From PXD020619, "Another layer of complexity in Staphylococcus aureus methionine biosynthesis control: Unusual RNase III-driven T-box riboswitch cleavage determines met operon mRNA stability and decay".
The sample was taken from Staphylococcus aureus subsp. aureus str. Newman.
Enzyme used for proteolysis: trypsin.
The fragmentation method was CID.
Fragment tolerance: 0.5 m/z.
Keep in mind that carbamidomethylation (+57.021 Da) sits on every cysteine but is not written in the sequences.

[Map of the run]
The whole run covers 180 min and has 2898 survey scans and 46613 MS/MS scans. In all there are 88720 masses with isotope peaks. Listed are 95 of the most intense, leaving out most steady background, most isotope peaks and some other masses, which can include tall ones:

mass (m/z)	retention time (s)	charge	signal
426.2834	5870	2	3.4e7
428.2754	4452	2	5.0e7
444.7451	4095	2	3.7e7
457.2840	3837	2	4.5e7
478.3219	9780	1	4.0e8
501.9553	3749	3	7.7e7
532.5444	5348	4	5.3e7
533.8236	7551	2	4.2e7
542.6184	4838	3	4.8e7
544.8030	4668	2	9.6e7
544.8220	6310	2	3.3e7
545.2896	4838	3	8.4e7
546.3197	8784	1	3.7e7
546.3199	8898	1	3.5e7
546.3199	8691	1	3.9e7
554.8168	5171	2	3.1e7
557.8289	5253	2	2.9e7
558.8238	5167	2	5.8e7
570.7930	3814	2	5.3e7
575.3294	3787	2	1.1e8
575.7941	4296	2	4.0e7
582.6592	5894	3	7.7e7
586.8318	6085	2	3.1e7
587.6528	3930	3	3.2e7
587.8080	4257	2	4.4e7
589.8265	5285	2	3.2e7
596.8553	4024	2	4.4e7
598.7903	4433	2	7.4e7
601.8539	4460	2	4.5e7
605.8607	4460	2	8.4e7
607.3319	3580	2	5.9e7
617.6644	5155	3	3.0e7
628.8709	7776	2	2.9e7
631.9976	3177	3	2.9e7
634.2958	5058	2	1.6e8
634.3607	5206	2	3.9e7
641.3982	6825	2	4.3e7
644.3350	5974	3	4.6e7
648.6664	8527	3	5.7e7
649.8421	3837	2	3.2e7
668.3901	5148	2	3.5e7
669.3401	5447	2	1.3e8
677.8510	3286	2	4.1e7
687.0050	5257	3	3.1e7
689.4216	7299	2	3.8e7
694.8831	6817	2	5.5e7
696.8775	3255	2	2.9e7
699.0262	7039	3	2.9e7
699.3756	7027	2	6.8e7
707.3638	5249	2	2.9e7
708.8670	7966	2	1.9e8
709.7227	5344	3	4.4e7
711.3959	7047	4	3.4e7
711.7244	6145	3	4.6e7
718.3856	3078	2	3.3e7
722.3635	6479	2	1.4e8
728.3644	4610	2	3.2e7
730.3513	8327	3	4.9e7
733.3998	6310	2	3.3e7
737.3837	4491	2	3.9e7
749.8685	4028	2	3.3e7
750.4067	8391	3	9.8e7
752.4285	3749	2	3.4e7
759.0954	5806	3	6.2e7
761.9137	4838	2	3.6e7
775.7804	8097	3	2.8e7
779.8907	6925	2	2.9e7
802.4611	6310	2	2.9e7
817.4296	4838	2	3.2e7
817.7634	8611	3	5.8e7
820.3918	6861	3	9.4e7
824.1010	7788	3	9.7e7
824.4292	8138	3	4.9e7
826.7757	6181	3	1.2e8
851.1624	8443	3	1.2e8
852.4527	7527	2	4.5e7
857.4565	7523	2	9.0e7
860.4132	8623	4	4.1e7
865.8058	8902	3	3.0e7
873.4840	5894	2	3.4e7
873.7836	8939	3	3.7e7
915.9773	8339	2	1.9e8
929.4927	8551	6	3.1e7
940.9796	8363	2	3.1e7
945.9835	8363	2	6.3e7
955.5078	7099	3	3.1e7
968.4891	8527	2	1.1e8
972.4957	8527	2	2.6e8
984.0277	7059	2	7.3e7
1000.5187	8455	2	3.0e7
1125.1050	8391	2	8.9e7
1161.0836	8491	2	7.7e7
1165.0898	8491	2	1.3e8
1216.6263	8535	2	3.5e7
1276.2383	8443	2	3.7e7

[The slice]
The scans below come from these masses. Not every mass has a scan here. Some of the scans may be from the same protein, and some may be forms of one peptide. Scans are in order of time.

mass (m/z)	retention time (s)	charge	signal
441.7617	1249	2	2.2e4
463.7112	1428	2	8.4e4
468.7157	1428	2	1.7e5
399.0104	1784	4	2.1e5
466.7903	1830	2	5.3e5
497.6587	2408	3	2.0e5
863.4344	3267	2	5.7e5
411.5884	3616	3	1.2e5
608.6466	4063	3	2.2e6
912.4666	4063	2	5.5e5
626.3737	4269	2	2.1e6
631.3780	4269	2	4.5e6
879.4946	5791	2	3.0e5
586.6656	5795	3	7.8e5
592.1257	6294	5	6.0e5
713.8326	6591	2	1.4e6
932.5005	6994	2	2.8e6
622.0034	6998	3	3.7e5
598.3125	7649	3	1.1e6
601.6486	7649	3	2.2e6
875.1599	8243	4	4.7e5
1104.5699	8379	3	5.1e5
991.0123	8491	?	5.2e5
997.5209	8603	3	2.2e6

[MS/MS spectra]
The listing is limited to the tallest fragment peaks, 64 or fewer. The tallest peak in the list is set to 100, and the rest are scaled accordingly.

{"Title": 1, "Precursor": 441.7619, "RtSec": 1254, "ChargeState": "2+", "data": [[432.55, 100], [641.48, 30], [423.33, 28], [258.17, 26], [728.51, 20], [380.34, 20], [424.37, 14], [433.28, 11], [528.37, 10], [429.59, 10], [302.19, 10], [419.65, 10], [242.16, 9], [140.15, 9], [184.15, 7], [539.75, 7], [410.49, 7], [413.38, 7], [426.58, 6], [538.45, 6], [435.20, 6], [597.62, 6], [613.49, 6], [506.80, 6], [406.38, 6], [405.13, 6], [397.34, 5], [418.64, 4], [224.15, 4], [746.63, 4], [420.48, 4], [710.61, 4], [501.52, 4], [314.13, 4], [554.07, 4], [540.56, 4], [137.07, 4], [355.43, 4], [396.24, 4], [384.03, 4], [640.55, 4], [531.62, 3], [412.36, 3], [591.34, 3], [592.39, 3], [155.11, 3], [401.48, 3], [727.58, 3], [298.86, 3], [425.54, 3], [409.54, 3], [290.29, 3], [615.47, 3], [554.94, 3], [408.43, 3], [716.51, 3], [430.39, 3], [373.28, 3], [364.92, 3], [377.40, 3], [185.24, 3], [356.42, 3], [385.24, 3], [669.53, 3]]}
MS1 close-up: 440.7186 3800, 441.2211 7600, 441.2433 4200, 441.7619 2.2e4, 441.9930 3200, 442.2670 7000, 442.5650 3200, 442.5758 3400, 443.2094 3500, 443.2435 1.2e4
Interpreted peaks: 432.55 precursor-H2O 2+; 641.48 b5; 728.51 b6; 528.37 b4; 242.16 y2; 355.43 y3; 155.11 y1; 615.47 y5; 716.51 y6
Sequence: R[+10.0083]TPYLSK[+8.0142]
Assignment confidence: secure
Alternatives: none
From: Dihydroxy-acid dehydratase (ilvD, A6QIQ0)

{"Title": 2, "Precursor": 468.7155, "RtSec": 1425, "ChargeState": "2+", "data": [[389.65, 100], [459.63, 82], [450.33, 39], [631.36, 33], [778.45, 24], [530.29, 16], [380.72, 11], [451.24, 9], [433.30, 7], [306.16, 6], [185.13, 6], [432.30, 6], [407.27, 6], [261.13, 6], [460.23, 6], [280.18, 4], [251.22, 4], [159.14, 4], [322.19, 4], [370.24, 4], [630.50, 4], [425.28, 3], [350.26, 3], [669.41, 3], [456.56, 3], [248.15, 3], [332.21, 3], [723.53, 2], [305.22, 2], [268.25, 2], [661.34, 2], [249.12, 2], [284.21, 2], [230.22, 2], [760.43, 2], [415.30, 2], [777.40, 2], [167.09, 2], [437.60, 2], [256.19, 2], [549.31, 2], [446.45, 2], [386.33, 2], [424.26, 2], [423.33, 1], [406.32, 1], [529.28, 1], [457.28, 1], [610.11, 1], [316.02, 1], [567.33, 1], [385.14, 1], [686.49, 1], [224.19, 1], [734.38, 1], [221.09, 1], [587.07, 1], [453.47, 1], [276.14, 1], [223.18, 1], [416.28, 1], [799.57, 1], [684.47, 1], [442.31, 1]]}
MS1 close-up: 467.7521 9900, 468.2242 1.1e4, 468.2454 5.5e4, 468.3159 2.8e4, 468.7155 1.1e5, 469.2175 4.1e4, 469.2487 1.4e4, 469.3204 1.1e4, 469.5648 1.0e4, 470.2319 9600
Interpreted peaks: 389.65 y6 2+; 459.63 precursor-H2O 2+; 631.36 y5; 778.45 y6; 530.29 y4; 380.72 y6-H2O 2+; 306.16 b3; 185.13 y1; 407.27 b4; 159.14 b2; 370.24 y3; 425.28 y7 2+
Sequence: SAFTCNAR[+10.0083]
Assignment confidence: secure
Alternatives: none
From: DNA-directed RNA polymerase subunit beta' (rpoC, P60284)

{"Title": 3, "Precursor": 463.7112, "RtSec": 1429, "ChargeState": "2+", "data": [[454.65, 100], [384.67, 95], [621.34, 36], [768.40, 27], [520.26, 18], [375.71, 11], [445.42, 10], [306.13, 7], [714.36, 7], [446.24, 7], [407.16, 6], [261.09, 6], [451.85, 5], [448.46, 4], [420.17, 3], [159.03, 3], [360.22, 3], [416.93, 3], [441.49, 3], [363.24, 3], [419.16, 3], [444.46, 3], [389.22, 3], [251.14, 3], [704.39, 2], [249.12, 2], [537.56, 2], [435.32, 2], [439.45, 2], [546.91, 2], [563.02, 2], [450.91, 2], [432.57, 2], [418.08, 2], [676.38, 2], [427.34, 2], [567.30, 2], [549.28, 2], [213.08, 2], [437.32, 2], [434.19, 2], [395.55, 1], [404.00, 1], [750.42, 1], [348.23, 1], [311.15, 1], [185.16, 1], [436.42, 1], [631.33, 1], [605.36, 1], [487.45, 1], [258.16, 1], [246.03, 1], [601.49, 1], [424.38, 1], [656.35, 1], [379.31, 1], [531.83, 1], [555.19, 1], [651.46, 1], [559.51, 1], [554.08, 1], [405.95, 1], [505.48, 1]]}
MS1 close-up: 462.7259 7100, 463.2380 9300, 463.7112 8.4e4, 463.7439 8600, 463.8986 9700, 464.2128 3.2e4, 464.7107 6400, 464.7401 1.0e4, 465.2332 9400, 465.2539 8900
Against scan 2, this peptide measures about 10.01 Da lighter. Recurring here: scan 2's b2, b3 and b4. Shifted by that mass, divided by the ion's charge: scan 2's y3 to 360.22, y4 to 520.26, y5 to 621.34, y6 to 768.40, y6 2+ to 384.67.
Interpreted peaks: 454.65 precursor-H2O 2+; 384.67 y6 2+; 621.34 y5; 768.40 y6; 520.26 y4; 375.71 y6-H2O 2+; 306.13 b3; 407.16 b4; 420.17 y7 2+; 159.03 b2; 360.22 y3; 389.22 b4-H2O
Sequence: SAFTCNAR
Assignment confidence: secure
Alternatives: none
From: DNA-directed RNA polymerase subunit beta' (rpoC, P60284)

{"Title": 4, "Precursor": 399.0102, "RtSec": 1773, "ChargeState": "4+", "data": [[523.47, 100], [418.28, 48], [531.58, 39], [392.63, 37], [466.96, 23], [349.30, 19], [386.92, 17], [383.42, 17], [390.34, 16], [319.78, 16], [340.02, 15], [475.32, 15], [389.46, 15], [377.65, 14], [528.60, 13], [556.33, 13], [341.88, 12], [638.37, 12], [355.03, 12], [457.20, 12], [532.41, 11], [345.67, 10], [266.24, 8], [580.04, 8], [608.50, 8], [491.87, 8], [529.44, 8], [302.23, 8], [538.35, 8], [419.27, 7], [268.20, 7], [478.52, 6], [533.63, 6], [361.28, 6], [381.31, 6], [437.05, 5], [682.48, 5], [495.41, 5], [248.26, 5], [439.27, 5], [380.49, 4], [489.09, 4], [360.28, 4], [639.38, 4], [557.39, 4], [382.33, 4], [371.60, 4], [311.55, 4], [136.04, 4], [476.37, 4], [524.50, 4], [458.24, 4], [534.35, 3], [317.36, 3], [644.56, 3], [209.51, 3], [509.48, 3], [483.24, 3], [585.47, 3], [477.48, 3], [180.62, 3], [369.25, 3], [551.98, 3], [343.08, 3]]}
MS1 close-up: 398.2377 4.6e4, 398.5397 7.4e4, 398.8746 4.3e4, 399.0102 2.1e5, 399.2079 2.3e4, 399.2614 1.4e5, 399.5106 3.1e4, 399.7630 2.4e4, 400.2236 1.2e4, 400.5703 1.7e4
Interpreted peaks: 418.28 y4; 531.58 y5 or b10 2+; 392.63 b11 3+; 475.32 b9 2+; 377.65 b7 2+; 355.03 b10 3+; 266.24 y5 2+; 419.27 y4 M+1; 361.28 y3; 248.26 y2; 644.56 y6
Sequence: KRPATAKPVLLGITK
Assignment confidence: secure
Alternatives: none
From: DNA-directed RNA polymerase subunit beta' (rpoC, P60284)

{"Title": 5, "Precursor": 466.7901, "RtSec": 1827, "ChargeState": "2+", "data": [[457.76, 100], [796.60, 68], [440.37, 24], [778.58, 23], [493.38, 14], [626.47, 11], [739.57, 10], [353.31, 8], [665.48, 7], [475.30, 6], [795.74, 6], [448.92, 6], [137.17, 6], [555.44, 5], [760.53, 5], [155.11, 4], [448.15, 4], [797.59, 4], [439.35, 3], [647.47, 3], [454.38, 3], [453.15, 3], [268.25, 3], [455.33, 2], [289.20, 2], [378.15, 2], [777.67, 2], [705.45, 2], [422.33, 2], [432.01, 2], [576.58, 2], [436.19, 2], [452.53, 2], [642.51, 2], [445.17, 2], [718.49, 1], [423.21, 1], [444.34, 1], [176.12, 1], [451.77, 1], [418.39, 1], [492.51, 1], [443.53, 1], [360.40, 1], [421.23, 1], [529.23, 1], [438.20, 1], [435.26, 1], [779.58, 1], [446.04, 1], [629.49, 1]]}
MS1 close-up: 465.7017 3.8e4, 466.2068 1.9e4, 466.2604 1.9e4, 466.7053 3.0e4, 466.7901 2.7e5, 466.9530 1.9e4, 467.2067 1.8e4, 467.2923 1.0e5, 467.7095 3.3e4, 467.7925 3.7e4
Interpreted peaks: 457.76 precursor-H2O 2+; 796.60 y8; 440.37 y4; 778.58 b8; 493.38 b5; 626.47 y6; 739.57 y7; 665.48 b7; 475.30 b5-H2O; 137.17 y1-H2O; 555.44 y5; 760.53 b8-H2O; 155.11 y1; 797.59 y8 M+1; 647.47 b7-H2O; 268.25 y2; 422.33 y4-H2O
Sequence: K[+8.0142]GLADTALK[+8.0142]
Assignment confidence: secure
Alternatives: none
From: DNA-directed RNA polymerase subunit beta' (rpoC, P60284)

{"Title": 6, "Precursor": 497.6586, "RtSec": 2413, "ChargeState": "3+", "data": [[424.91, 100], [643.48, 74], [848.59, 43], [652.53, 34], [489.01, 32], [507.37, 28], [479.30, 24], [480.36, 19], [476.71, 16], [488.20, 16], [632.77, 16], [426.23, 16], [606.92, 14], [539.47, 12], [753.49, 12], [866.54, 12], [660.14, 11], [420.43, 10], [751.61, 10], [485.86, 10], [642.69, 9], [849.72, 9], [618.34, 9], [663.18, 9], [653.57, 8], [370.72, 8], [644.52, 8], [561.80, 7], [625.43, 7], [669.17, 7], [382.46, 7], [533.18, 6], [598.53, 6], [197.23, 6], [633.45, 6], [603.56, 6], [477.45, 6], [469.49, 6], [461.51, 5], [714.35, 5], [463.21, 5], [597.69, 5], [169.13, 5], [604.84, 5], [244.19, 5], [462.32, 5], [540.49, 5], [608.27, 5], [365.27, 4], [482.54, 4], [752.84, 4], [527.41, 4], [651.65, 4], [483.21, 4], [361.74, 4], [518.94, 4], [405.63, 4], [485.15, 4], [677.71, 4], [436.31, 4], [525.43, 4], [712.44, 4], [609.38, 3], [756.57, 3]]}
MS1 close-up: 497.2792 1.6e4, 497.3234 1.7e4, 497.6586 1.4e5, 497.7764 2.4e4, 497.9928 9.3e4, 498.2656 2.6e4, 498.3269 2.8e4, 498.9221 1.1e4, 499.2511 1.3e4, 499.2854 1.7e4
Interpreted peaks: 424.91 y8 2+; 643.48 b6; 848.59 y8; 652.53 y6; 507.37 b5; 476.71 b9 2+; 426.23 y4; 539.47 y5; 660.14 b13-H2O 2+; 420.43 b8 2+; 751.61 y7; 849.72 y8 M+1; 618.34 b12 2+; 663.18 y13 2+; 653.57 y6 M+1; 370.72 b7 2+; 644.52 b6 M+1; 625.43 b6-H2O; 669.17 b13 2+; 540.49 y5 M+1; 436.31 b4
Sequence: R[+10.0083]PATAK[+8.0142]PVLLGITK[+8.0142]
Assignment confidence: secure
Alternatives: none
From: DNA-directed RNA polymerase subunit beta' (rpoC, P60284)

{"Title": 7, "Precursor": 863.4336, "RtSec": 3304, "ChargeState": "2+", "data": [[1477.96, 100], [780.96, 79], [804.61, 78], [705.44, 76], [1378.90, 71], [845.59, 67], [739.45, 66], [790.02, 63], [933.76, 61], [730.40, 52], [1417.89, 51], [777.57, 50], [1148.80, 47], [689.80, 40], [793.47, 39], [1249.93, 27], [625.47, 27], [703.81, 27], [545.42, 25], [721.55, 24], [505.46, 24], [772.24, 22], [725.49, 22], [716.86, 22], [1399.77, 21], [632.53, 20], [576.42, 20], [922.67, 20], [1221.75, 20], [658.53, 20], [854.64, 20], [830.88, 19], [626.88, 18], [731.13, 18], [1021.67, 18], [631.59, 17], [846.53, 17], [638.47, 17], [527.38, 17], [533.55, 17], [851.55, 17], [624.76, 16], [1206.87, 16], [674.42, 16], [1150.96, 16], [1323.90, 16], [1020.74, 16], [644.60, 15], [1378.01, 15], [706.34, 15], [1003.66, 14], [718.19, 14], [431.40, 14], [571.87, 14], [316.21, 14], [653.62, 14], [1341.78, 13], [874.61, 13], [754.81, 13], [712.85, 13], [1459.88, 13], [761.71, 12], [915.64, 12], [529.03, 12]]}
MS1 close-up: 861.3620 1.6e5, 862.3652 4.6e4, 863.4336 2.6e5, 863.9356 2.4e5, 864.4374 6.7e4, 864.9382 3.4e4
Interpreted peaks: 1477.96 b14; 804.61 b8; 705.44 b7; 1378.90 b13; 790.02 b15 2+; 933.76 b9; 1417.89 y13; 777.57 y14 2+; 1148.80 b11; 793.47 y7; 1249.93 b12; 625.47 b12 2+; 505.46 b5; 576.42 b6; 922.67 y8; 1221.75 y11; 854.64 precursor-H2O 2+; 1021.67 y9; 1020.74 b10; 706.34 b7 M+1; 1003.66 b10-NH3 or y9-H2O; 1459.88 b14-H2O; 915.64 b9-H2O
Sequence: TAK[+8.0142]PVAEVESQTEVTE
Assignment confidence: secure
Alternatives: none
From: DNA-directed RNA polymerase subunit beta' (rpoC, P60284)

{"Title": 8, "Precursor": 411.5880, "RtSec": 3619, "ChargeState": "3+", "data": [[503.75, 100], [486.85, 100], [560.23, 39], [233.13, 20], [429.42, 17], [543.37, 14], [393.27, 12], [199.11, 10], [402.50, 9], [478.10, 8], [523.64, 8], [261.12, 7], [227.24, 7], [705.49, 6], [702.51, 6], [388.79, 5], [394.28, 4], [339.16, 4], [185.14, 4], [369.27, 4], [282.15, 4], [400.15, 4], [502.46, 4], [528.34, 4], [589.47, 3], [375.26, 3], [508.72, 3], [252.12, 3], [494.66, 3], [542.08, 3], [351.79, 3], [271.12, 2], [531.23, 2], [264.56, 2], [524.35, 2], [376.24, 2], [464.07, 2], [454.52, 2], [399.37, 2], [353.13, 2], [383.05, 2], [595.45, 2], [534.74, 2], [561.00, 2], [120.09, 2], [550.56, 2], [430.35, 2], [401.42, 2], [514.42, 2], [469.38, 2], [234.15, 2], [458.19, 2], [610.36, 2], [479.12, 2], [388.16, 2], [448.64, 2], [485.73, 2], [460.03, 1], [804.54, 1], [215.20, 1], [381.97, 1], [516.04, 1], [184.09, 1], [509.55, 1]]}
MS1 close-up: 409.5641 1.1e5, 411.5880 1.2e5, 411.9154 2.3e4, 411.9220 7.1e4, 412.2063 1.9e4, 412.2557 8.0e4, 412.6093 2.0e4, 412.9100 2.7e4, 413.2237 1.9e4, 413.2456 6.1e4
Interpreted peaks: 503.75 y9 2+; 560.23 y10 2+; 429.42 y3; 199.11 a2; 402.50 b8 2+ or b4-H2O; 227.24 b2; 705.49 b7; 185.14 y1; 282.15 y2; 528.34 y4; 430.35 y3 M+1; 804.54 b8
Sequence: ILGK[+8.0142]GEVVFPR[+10.0083]
Assignment confidence: secure
Alternatives: none
From: Methylenetetrahydrofolate--tRNA-(uracil-5-)-methyltransferase TrmFO (trmFO, A6QGF1)

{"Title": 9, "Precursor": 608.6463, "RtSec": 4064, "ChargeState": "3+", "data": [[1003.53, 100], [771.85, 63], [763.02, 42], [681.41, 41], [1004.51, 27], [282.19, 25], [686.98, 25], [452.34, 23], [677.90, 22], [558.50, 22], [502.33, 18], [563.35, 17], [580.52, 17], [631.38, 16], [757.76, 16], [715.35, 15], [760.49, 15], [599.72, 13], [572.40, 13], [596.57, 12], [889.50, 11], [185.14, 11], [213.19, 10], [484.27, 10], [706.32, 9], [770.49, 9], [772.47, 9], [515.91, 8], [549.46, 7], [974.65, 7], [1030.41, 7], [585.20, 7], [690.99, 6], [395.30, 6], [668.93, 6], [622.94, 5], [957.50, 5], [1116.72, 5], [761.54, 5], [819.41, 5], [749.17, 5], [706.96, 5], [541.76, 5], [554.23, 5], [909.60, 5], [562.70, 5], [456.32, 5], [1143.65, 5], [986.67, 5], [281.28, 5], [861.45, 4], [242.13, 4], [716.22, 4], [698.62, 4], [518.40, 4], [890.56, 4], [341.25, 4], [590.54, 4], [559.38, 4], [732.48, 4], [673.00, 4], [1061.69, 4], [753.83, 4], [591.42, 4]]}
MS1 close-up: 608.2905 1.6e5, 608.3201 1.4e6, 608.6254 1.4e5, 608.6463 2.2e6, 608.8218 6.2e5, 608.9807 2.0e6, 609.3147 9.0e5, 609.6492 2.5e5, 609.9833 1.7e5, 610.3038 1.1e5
Interpreted peaks: 771.85 b16 2+; 763.02 b16-H2O 2+; 681.41 y6; 282.19 y2; 686.98 b14 2+; 452.34 y4; 677.90 b14-H2O 2+; 580.52 y5; 715.35 b15 2+; 572.40 b12 2+; 185.14 y1; 706.32 b15-H2O 2+; 515.91 b11 2+; 1030.41 b11; 395.30 y3; 622.94 b13 2+; 909.60 y8; 1143.65 b12; 341.25 y6 2+
Sequence: TFHTGGVAGSDITQGLPR[+10.0083]
Assignment confidence: secure
Alternatives: none
From: DNA-directed RNA polymerase subunit beta' (rpoC, P60284)

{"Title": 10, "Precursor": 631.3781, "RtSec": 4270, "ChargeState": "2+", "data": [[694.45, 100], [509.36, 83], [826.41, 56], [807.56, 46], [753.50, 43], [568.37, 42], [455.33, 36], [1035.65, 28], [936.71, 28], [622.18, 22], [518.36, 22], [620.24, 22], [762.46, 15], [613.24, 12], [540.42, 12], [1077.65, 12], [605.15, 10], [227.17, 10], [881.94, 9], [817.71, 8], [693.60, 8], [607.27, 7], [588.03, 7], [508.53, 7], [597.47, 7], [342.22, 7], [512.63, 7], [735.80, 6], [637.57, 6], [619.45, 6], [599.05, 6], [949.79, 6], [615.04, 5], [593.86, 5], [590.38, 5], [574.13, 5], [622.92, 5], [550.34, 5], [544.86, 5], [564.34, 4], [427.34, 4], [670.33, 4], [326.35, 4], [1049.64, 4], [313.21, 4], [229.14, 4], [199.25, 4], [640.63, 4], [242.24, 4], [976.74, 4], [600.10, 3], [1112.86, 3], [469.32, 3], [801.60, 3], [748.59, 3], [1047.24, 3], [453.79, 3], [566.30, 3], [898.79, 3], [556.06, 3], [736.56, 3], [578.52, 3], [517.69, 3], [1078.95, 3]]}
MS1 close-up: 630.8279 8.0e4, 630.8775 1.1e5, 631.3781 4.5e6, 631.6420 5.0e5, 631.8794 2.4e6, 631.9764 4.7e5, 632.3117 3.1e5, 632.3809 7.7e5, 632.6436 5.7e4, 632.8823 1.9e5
Interpreted peaks: 694.45 y6; 509.36 y4; 807.56 y7; 753.50 b7; 568.37 b5; 455.33 b4; 1035.65 y9; 936.71 y8; 622.18 precursor-H2O 2+; 518.36 y9 2+; 540.42 a5; 1077.65 b10; 227.17 b2; 597.47 a6; 619.45 y5-H2O; 550.34 b5-H2O; 427.34 a4; 326.35 b3; 1049.64 a10; 313.21 y2; 199.25 a2
Sequence: IIVEIGQPVQR[+10.0083]
Assignment confidence: secure
Alternatives: none
From: DNA-directed RNA polymerase subunit beta' (rpoC, P60284)

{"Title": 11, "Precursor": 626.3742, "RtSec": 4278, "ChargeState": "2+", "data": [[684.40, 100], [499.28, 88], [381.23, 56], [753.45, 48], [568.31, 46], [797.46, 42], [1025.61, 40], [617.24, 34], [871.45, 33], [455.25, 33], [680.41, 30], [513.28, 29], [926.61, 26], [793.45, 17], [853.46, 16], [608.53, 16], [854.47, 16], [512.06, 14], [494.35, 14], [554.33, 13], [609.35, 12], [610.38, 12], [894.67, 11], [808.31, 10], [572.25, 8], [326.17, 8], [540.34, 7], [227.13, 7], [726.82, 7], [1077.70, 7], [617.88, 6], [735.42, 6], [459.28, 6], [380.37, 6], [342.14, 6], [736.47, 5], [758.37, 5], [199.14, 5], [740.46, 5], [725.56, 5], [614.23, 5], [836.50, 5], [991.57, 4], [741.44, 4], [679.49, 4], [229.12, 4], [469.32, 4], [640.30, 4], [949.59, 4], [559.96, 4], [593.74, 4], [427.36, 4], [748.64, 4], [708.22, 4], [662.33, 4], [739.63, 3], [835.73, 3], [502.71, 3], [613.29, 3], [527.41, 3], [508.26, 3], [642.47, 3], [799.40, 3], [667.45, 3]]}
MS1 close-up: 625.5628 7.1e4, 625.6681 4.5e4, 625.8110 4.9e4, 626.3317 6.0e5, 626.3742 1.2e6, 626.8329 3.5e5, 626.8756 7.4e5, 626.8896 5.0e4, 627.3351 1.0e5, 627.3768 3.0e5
Against scan 10, this peptide measures about 10.01 Da lighter. Shared peaks include that scan's b2, b3, b4, b5, b7 and b10. Shifted by that mass: scan 10's y4 to 499.28, y6 to 684.40, y7 to 797.46, y8 to 926.61, y9 to 1025.61.
Interpreted peaks: 684.40 y6; 499.28 y4; 753.45 b7; 568.31 b5; 797.46 y7; 1025.61 y9; 617.24 precursor-H2O 2+; 455.25 b4; 513.28 y9 2+; 926.61 y8; 326.17 b3; 540.34 a5; 227.13 b2; 1077.70 b10; 735.42 b7-H2O; 199.14 a2; 949.59 b9; 427.36 a4; 667.45 y6-NH3
Sequence: IIVEIGQPVQR
Assignment confidence: secure
Alternatives: none
From: DNA-directed RNA polymerase subunit beta' (rpoC, P60284)

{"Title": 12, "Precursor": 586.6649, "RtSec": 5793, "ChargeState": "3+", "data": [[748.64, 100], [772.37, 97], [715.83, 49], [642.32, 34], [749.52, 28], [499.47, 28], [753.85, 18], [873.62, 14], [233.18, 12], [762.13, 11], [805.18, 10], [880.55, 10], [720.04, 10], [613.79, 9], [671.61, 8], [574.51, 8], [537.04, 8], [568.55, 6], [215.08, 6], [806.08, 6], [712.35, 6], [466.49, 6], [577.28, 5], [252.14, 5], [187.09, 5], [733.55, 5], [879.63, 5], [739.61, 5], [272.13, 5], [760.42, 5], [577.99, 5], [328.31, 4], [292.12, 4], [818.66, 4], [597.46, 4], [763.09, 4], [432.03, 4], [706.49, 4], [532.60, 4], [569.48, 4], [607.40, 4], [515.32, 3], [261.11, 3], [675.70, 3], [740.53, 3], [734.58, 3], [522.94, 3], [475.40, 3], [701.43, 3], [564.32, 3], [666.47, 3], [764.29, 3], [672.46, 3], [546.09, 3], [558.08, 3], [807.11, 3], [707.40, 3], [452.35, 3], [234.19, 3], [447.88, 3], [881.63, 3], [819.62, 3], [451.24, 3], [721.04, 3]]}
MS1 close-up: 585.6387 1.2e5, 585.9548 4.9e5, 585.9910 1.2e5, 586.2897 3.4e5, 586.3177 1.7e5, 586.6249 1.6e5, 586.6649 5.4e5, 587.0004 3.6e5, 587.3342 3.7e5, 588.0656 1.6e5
Interpreted peaks: 772.37 y14 2+; 715.83 y13 2+; 642.32 y12 2+; 753.85 b14 2+; 613.79 y11 2+; 215.08 b2; 252.14 y2; 760.42 b7; 328.31 b3; 475.40 b4; 666.47 y6
Sequence: TLLFGPMK[+8.0142]PVGLEDPK[+8.0142]
Assignment confidence: secure
Alternatives: none
From: Methylenetetrahydrofolate--tRNA-(uracil-5-)-methyltransferase TrmFO (trmFO, A6QGF1)

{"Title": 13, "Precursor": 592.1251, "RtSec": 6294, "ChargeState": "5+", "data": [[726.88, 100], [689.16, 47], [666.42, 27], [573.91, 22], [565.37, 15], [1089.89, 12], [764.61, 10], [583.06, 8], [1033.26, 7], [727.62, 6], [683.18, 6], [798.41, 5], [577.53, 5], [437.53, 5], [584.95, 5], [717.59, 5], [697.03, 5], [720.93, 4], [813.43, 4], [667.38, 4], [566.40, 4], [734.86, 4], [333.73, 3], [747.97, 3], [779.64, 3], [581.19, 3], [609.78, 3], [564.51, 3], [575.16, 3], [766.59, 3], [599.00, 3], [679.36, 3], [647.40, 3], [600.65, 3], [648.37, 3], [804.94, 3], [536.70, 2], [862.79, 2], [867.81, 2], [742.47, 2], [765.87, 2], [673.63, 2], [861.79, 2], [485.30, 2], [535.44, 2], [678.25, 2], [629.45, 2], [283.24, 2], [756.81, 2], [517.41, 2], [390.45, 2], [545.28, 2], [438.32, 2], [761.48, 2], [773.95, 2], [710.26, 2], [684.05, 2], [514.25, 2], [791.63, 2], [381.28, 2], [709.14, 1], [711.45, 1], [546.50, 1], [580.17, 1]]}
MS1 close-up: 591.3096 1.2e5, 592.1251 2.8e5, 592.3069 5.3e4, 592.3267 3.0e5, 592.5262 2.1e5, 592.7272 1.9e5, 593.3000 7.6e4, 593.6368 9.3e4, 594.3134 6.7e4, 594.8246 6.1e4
Interpreted peaks: 726.88 b18 3+; 689.16 b17 3+; 666.42 y6; 565.37 y5; 1089.89 b18 2+; 764.61 b19 3+; 1033.26 b17 2+; 667.38 y6 M+1; 566.40 y5 M+1; 647.40 b5; 862.79 b14 2+
Sequence: ETIR[+10.0083]HPETDEIIIR[+10.0083]PDELITPEIAK[+8.0142]
Assignment confidence: probable
Alternatives: none
From: DNA-directed RNA polymerase subunit beta' (rpoC, P60284)

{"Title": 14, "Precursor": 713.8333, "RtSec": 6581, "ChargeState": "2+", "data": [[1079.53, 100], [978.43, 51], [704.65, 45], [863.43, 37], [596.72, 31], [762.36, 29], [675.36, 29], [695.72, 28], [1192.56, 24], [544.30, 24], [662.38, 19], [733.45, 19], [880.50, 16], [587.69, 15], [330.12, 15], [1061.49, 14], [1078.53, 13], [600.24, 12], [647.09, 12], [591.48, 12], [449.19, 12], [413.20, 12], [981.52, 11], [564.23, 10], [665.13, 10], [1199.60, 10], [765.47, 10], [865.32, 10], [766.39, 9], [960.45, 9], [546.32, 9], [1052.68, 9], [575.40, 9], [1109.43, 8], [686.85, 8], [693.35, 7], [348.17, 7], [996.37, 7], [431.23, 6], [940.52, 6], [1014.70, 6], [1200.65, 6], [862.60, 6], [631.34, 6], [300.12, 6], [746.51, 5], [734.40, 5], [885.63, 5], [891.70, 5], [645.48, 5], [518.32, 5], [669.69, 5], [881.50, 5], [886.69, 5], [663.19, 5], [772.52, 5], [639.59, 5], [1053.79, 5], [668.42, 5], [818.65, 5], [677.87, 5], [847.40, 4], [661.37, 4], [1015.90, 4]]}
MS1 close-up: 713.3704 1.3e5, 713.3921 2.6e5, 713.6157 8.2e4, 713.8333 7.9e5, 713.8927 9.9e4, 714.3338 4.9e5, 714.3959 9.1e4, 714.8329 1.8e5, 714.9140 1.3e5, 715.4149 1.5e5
Interpreted peaks: 1079.53 y9; 978.43 y8; 704.65 precursor-H2O 2+; 863.43 y7; 596.72 y10 2+; 762.36 y6; 675.36 y5; 1192.56 y10; 544.30 y4; 330.12 b3-H2O; 1061.49 y9-H2O; 449.19 b4; 413.20 y3; 564.23 b5; 865.32 b8-H2O; 960.45 y8-H2O; 546.32 b5-H2O; 1109.43 b10-H2O; 348.17 b3; 996.37 b9-H2O; 431.23 b4-H2O; 631.34 y11-H2O 2+; 300.12 y2
Sequence: FSITDTSMMLDR[+10.0083]
Assignment confidence: secure
Alternatives: none
From: DNA-directed RNA polymerase subunit beta' (rpoC, P60284)

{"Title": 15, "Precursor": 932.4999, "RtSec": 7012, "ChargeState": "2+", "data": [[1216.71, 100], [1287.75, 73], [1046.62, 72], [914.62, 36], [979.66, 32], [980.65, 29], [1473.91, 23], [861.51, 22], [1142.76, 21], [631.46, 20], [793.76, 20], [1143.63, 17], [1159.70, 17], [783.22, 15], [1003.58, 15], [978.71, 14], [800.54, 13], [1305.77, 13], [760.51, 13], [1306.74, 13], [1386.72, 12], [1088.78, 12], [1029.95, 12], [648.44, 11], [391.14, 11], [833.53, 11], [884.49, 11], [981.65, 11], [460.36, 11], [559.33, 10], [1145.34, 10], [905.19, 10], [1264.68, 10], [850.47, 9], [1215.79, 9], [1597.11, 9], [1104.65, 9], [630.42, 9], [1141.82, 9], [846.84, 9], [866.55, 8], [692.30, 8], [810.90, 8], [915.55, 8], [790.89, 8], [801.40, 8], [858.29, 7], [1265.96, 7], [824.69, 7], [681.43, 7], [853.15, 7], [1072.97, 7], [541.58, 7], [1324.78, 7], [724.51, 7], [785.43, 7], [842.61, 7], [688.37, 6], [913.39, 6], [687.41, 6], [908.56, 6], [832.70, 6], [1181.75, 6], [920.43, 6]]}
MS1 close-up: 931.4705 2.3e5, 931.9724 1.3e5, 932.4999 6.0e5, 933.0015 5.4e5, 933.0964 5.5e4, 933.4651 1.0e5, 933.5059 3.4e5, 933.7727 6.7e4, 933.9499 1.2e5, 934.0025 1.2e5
Interpreted peaks: 1216.71 y11; 1287.75 y12; 1046.62 y9; 914.62 b9-H2O; 1473.91 y14; 861.51 y7; 1142.76 y10-NH3; 631.46 y5; 1143.63 y10-NH3 M+1; 1159.70 y10; 1003.58 b10; 800.54 b8-H2O; 760.51 y6; 1386.72 y13; 648.44 b6; 391.14 b3; 460.36 b4-H2O; 559.33 b5-H2O; 1104.65 b11; 630.42 b6-H2O; 866.55 y16-H2O 2+; 688.37 b7-NH3; 687.41 b7-H2O
Sequence: NYLSVAGLNATESYLLK[+8.0142]
Assignment confidence: secure
Alternatives: none
From: DNA-directed RNA polymerase subunit beta' (rpoC, P60284)

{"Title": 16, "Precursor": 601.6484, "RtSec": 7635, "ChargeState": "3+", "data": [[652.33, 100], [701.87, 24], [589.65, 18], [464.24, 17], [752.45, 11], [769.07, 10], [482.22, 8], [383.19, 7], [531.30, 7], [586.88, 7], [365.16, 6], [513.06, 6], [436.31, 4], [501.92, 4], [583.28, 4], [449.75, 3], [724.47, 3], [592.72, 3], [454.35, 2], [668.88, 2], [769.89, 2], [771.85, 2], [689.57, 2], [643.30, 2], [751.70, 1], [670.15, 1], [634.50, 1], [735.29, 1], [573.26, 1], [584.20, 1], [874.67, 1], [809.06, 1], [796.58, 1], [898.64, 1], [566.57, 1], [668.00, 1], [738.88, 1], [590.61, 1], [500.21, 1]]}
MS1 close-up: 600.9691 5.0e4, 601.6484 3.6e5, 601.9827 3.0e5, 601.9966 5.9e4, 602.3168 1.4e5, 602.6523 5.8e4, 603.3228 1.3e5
Interpreted peaks: 652.33 y11 2+; 701.87 y12 2+; 752.45 y13 2+; 482.22 b5-H2O; 383.19 b4-H2O; 531.30 y9 2+; 586.88 y10-H2O 2+; 583.28 b10 2+; 449.75 y8 2+; 724.47 b7-H2O
Sequence: EGLTVLEYFISTHGAR[+10.0083]
Assignment confidence: secure
Alternatives: none
From: DNA-directed RNA polymerase subunit beta' (rpoC, P60284)

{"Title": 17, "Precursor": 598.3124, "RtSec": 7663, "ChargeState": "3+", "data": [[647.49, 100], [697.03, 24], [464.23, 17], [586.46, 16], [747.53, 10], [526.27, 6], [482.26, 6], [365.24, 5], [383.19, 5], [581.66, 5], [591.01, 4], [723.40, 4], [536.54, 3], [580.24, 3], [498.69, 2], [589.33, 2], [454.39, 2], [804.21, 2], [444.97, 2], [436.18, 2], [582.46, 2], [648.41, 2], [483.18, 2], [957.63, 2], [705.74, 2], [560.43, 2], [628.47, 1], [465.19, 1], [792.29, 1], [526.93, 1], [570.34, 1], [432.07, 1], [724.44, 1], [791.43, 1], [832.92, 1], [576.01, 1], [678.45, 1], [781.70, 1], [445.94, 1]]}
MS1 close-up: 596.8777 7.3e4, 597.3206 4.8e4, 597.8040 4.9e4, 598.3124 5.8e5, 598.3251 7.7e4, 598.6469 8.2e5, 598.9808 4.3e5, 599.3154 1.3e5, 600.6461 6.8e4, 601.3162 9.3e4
Against scan 16, this peptide measures about 10.01 Da lighter. Shifted by that mass, divided by the ion's charge: scan 16's y9 2+ to 526.27, y11 2+ to 647.49, y12 2+ to 697.03, y13 2+ to 747.53.
Interpreted peaks: 647.49 y11 2+; 697.03 y12 2+; 747.53 y13 2+; 526.27 y9 2+; 482.26 b5-H2O; 383.19 b4-H2O; 591.01 y10 2+; 723.40 y7-H2O; 536.54 y14 3+; 498.69 y13 3+; 804.21 y14 2+; 483.18 b5-H2O M+1; 724.44 y7-H2O M+1
Sequence: EGLTVLEYFISTHGAR
Assignment confidence: secure
Alternatives: none
From: DNA-directed RNA polymerase subunit beta' (rpoC, P60284)

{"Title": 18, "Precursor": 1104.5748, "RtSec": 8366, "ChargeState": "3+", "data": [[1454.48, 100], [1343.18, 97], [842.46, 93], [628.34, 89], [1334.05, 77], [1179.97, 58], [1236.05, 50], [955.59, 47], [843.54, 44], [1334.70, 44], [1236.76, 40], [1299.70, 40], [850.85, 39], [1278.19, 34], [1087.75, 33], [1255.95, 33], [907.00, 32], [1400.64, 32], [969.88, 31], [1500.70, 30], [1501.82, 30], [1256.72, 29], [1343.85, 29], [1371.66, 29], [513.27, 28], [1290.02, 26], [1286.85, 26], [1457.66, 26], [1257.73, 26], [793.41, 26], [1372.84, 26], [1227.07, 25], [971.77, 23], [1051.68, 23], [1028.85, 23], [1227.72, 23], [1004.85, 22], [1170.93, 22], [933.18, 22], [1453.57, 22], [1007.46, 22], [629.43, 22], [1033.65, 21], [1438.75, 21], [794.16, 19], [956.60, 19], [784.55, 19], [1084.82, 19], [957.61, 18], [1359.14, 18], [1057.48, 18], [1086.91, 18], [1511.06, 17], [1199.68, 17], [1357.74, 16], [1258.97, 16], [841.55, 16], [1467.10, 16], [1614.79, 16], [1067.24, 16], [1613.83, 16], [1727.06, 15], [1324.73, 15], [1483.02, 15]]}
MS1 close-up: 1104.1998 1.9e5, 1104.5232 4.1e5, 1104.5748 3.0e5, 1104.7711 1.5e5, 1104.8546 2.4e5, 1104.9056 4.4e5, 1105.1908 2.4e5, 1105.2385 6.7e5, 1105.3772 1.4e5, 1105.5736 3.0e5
Interpreted peaks: 1343.18 b28 2+; 842.46 y7; 628.34 y5; 1236.05 b26 2+; 955.59 y8; 843.54 y7 M+1; 907.00 b20 2+; 1400.64 b29 2+; 1500.70 y13; 1501.82 y13 M+1; 1371.66 y12; 513.27 y4; 1457.66 y28 2+; 793.41 b18 2+; 1372.84 y12 M+1; 1028.85 b22 2+; 1004.85 y18 2+; 629.43 y5 M+1; 956.60 y8 M+1; 784.55 b18-H2O 2+; 1057.48 b23 2+; 1199.68 y10; 1614.79 y14 M+1; 1613.83 y14
Sequence: GIAVGHISPEAASGGPIALIEDGDEITIDLTNR[+10.0083]
Assignment confidence: probable
Alternatives: none
From: Dihydroxy-acid dehydratase (ilvD, A6QIQ0)

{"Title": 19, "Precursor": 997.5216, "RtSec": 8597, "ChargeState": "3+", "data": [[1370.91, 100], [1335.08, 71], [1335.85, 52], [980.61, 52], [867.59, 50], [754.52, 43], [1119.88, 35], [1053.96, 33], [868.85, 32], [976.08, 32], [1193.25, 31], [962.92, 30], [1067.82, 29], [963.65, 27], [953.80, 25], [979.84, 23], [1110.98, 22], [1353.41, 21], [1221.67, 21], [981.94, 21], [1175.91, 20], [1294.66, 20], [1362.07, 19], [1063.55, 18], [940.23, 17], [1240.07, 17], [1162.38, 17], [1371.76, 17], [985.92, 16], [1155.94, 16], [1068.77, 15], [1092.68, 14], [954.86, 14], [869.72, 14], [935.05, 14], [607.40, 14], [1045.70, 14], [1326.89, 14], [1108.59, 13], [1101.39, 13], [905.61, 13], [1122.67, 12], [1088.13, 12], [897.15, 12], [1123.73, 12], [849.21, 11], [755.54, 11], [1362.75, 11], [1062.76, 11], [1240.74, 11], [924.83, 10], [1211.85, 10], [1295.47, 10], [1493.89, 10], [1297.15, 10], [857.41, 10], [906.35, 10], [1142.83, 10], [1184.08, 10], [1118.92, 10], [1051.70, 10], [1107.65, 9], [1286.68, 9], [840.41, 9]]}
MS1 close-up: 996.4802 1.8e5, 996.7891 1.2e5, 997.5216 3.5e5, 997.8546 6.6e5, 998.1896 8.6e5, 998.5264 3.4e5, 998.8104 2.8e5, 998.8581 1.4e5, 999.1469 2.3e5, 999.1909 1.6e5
Interpreted peaks: 1335.08 b25 2+; 980.61 y9; 867.59 y8; 754.52 y7; 962.92 b18 2+; 1067.82 y10; 963.65 y9-NH3; 1294.66 y13; 1068.77 y10 M+1; 935.05 y18 2+; 607.40 y6; 1122.67 b10; 897.15 b17-H2O 2+; 849.21 b15 2+; 755.54 y7 M+1; 1062.76 b20 2+; 1295.47 y13 M+1; 1493.89 y15; 906.35 b17 2+; 1051.70 b9
Sequence: NFDVIHPLDAPYDAQGGLSILFGNIAPK[+8.0142]
Assignment confidence: probable
Alternatives: none
From: Dihydroxy-acid dehydratase (ilvD, A6QIQ0)

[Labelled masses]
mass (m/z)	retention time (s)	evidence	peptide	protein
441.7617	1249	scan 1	R[+10.0083]TPYLSK[+8.0142]	ilvD
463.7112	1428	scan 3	SAFTCNAR	rpoC
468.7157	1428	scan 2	SAFTCNAR[+10.0083]	rpoC
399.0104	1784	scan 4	KRPATAKPVLLGITK	rpoC
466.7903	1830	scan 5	K[+8.0142]GLADTALK[+8.0142]	rpoC
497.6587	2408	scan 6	R[+10.0083]PATAK[+8.0142]PVLLGITK[+8.0142]	rpoC
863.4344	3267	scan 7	TAK[+8.0142]PVAEVESQTEVTE	rpoC
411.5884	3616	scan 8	ILGK[+8.0142]GEVVFPR[+10.0083]	trmFO
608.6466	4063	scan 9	TFHTGGVAGSDITQGLPR[+10.0083]	rpoC
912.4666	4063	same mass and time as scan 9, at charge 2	TFHTGGVAGSDITQGLPR[+10.0083]	rpoC
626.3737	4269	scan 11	IIVEIGQPVQR	rpoC
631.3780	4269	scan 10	IIVEIGQPVQR[+10.0083]	rpoC
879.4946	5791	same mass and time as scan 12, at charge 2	TLLFGPMK[+8.0142]PVGLEDPK[+8.0142]	trmFO
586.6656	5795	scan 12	TLLFGPMK[+8.0142]PVGLEDPK[+8.0142]	trmFO
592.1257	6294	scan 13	ETIR[+10.0083]HPETDEIIIR[+10.0083]PDELITPEIAK[+8.0142]	rpoC
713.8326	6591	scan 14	FSITDTSMMLDR[+10.0083]	rpoC
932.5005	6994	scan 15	NYLSVAGLNATESYLLK[+8.0142]	rpoC
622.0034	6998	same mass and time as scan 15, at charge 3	NYLSVAGLNATESYLLK[+8.0142]	rpoC
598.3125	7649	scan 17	EGLTVLEYFISTHGAR	rpoC
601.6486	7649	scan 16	EGLTVLEYFISTHGAR[+10.0083]	rpoC
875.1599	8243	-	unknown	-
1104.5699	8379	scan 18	GIAVGHISPEAASGGPIALIEDGDEITIDLTNR[+10.0083]	ilvD
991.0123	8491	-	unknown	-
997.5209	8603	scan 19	NFDVIHPLDAPYDAQGGLSILFGNIAPK[+8.0142]	ilvD

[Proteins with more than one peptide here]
- Scans 1, 18 and 19: 3 peptides of Dihydroxy-acid dehydratase (ilvD, A6QIQ0). These scans cover residues 299-305, 360-387 and 477-509 of its 562 residues.
- Scans 2, 3, 4, 5, 6, 7, 9, 10, 11, 13, 14, 15, 16 and 17: 11 peptides of DNA-directed RNA polymerase subunit beta' (rpoC, P60284). These scans cover residues 635-646, 773-797, 854-878, 892-899, 942-959, 1014-1024, 1037-1053, 1115-1129 and 1192-1207 of its 1207 residues.
- Scans 8 and 12: 2 peptides of Methylenetetrahydrofolate--tRNA-(uracil-5-)-methyltransferase TrmFO (trmFO, A6QGF1). These scans cover residues 238-253 and 363-373 of its 435 residues.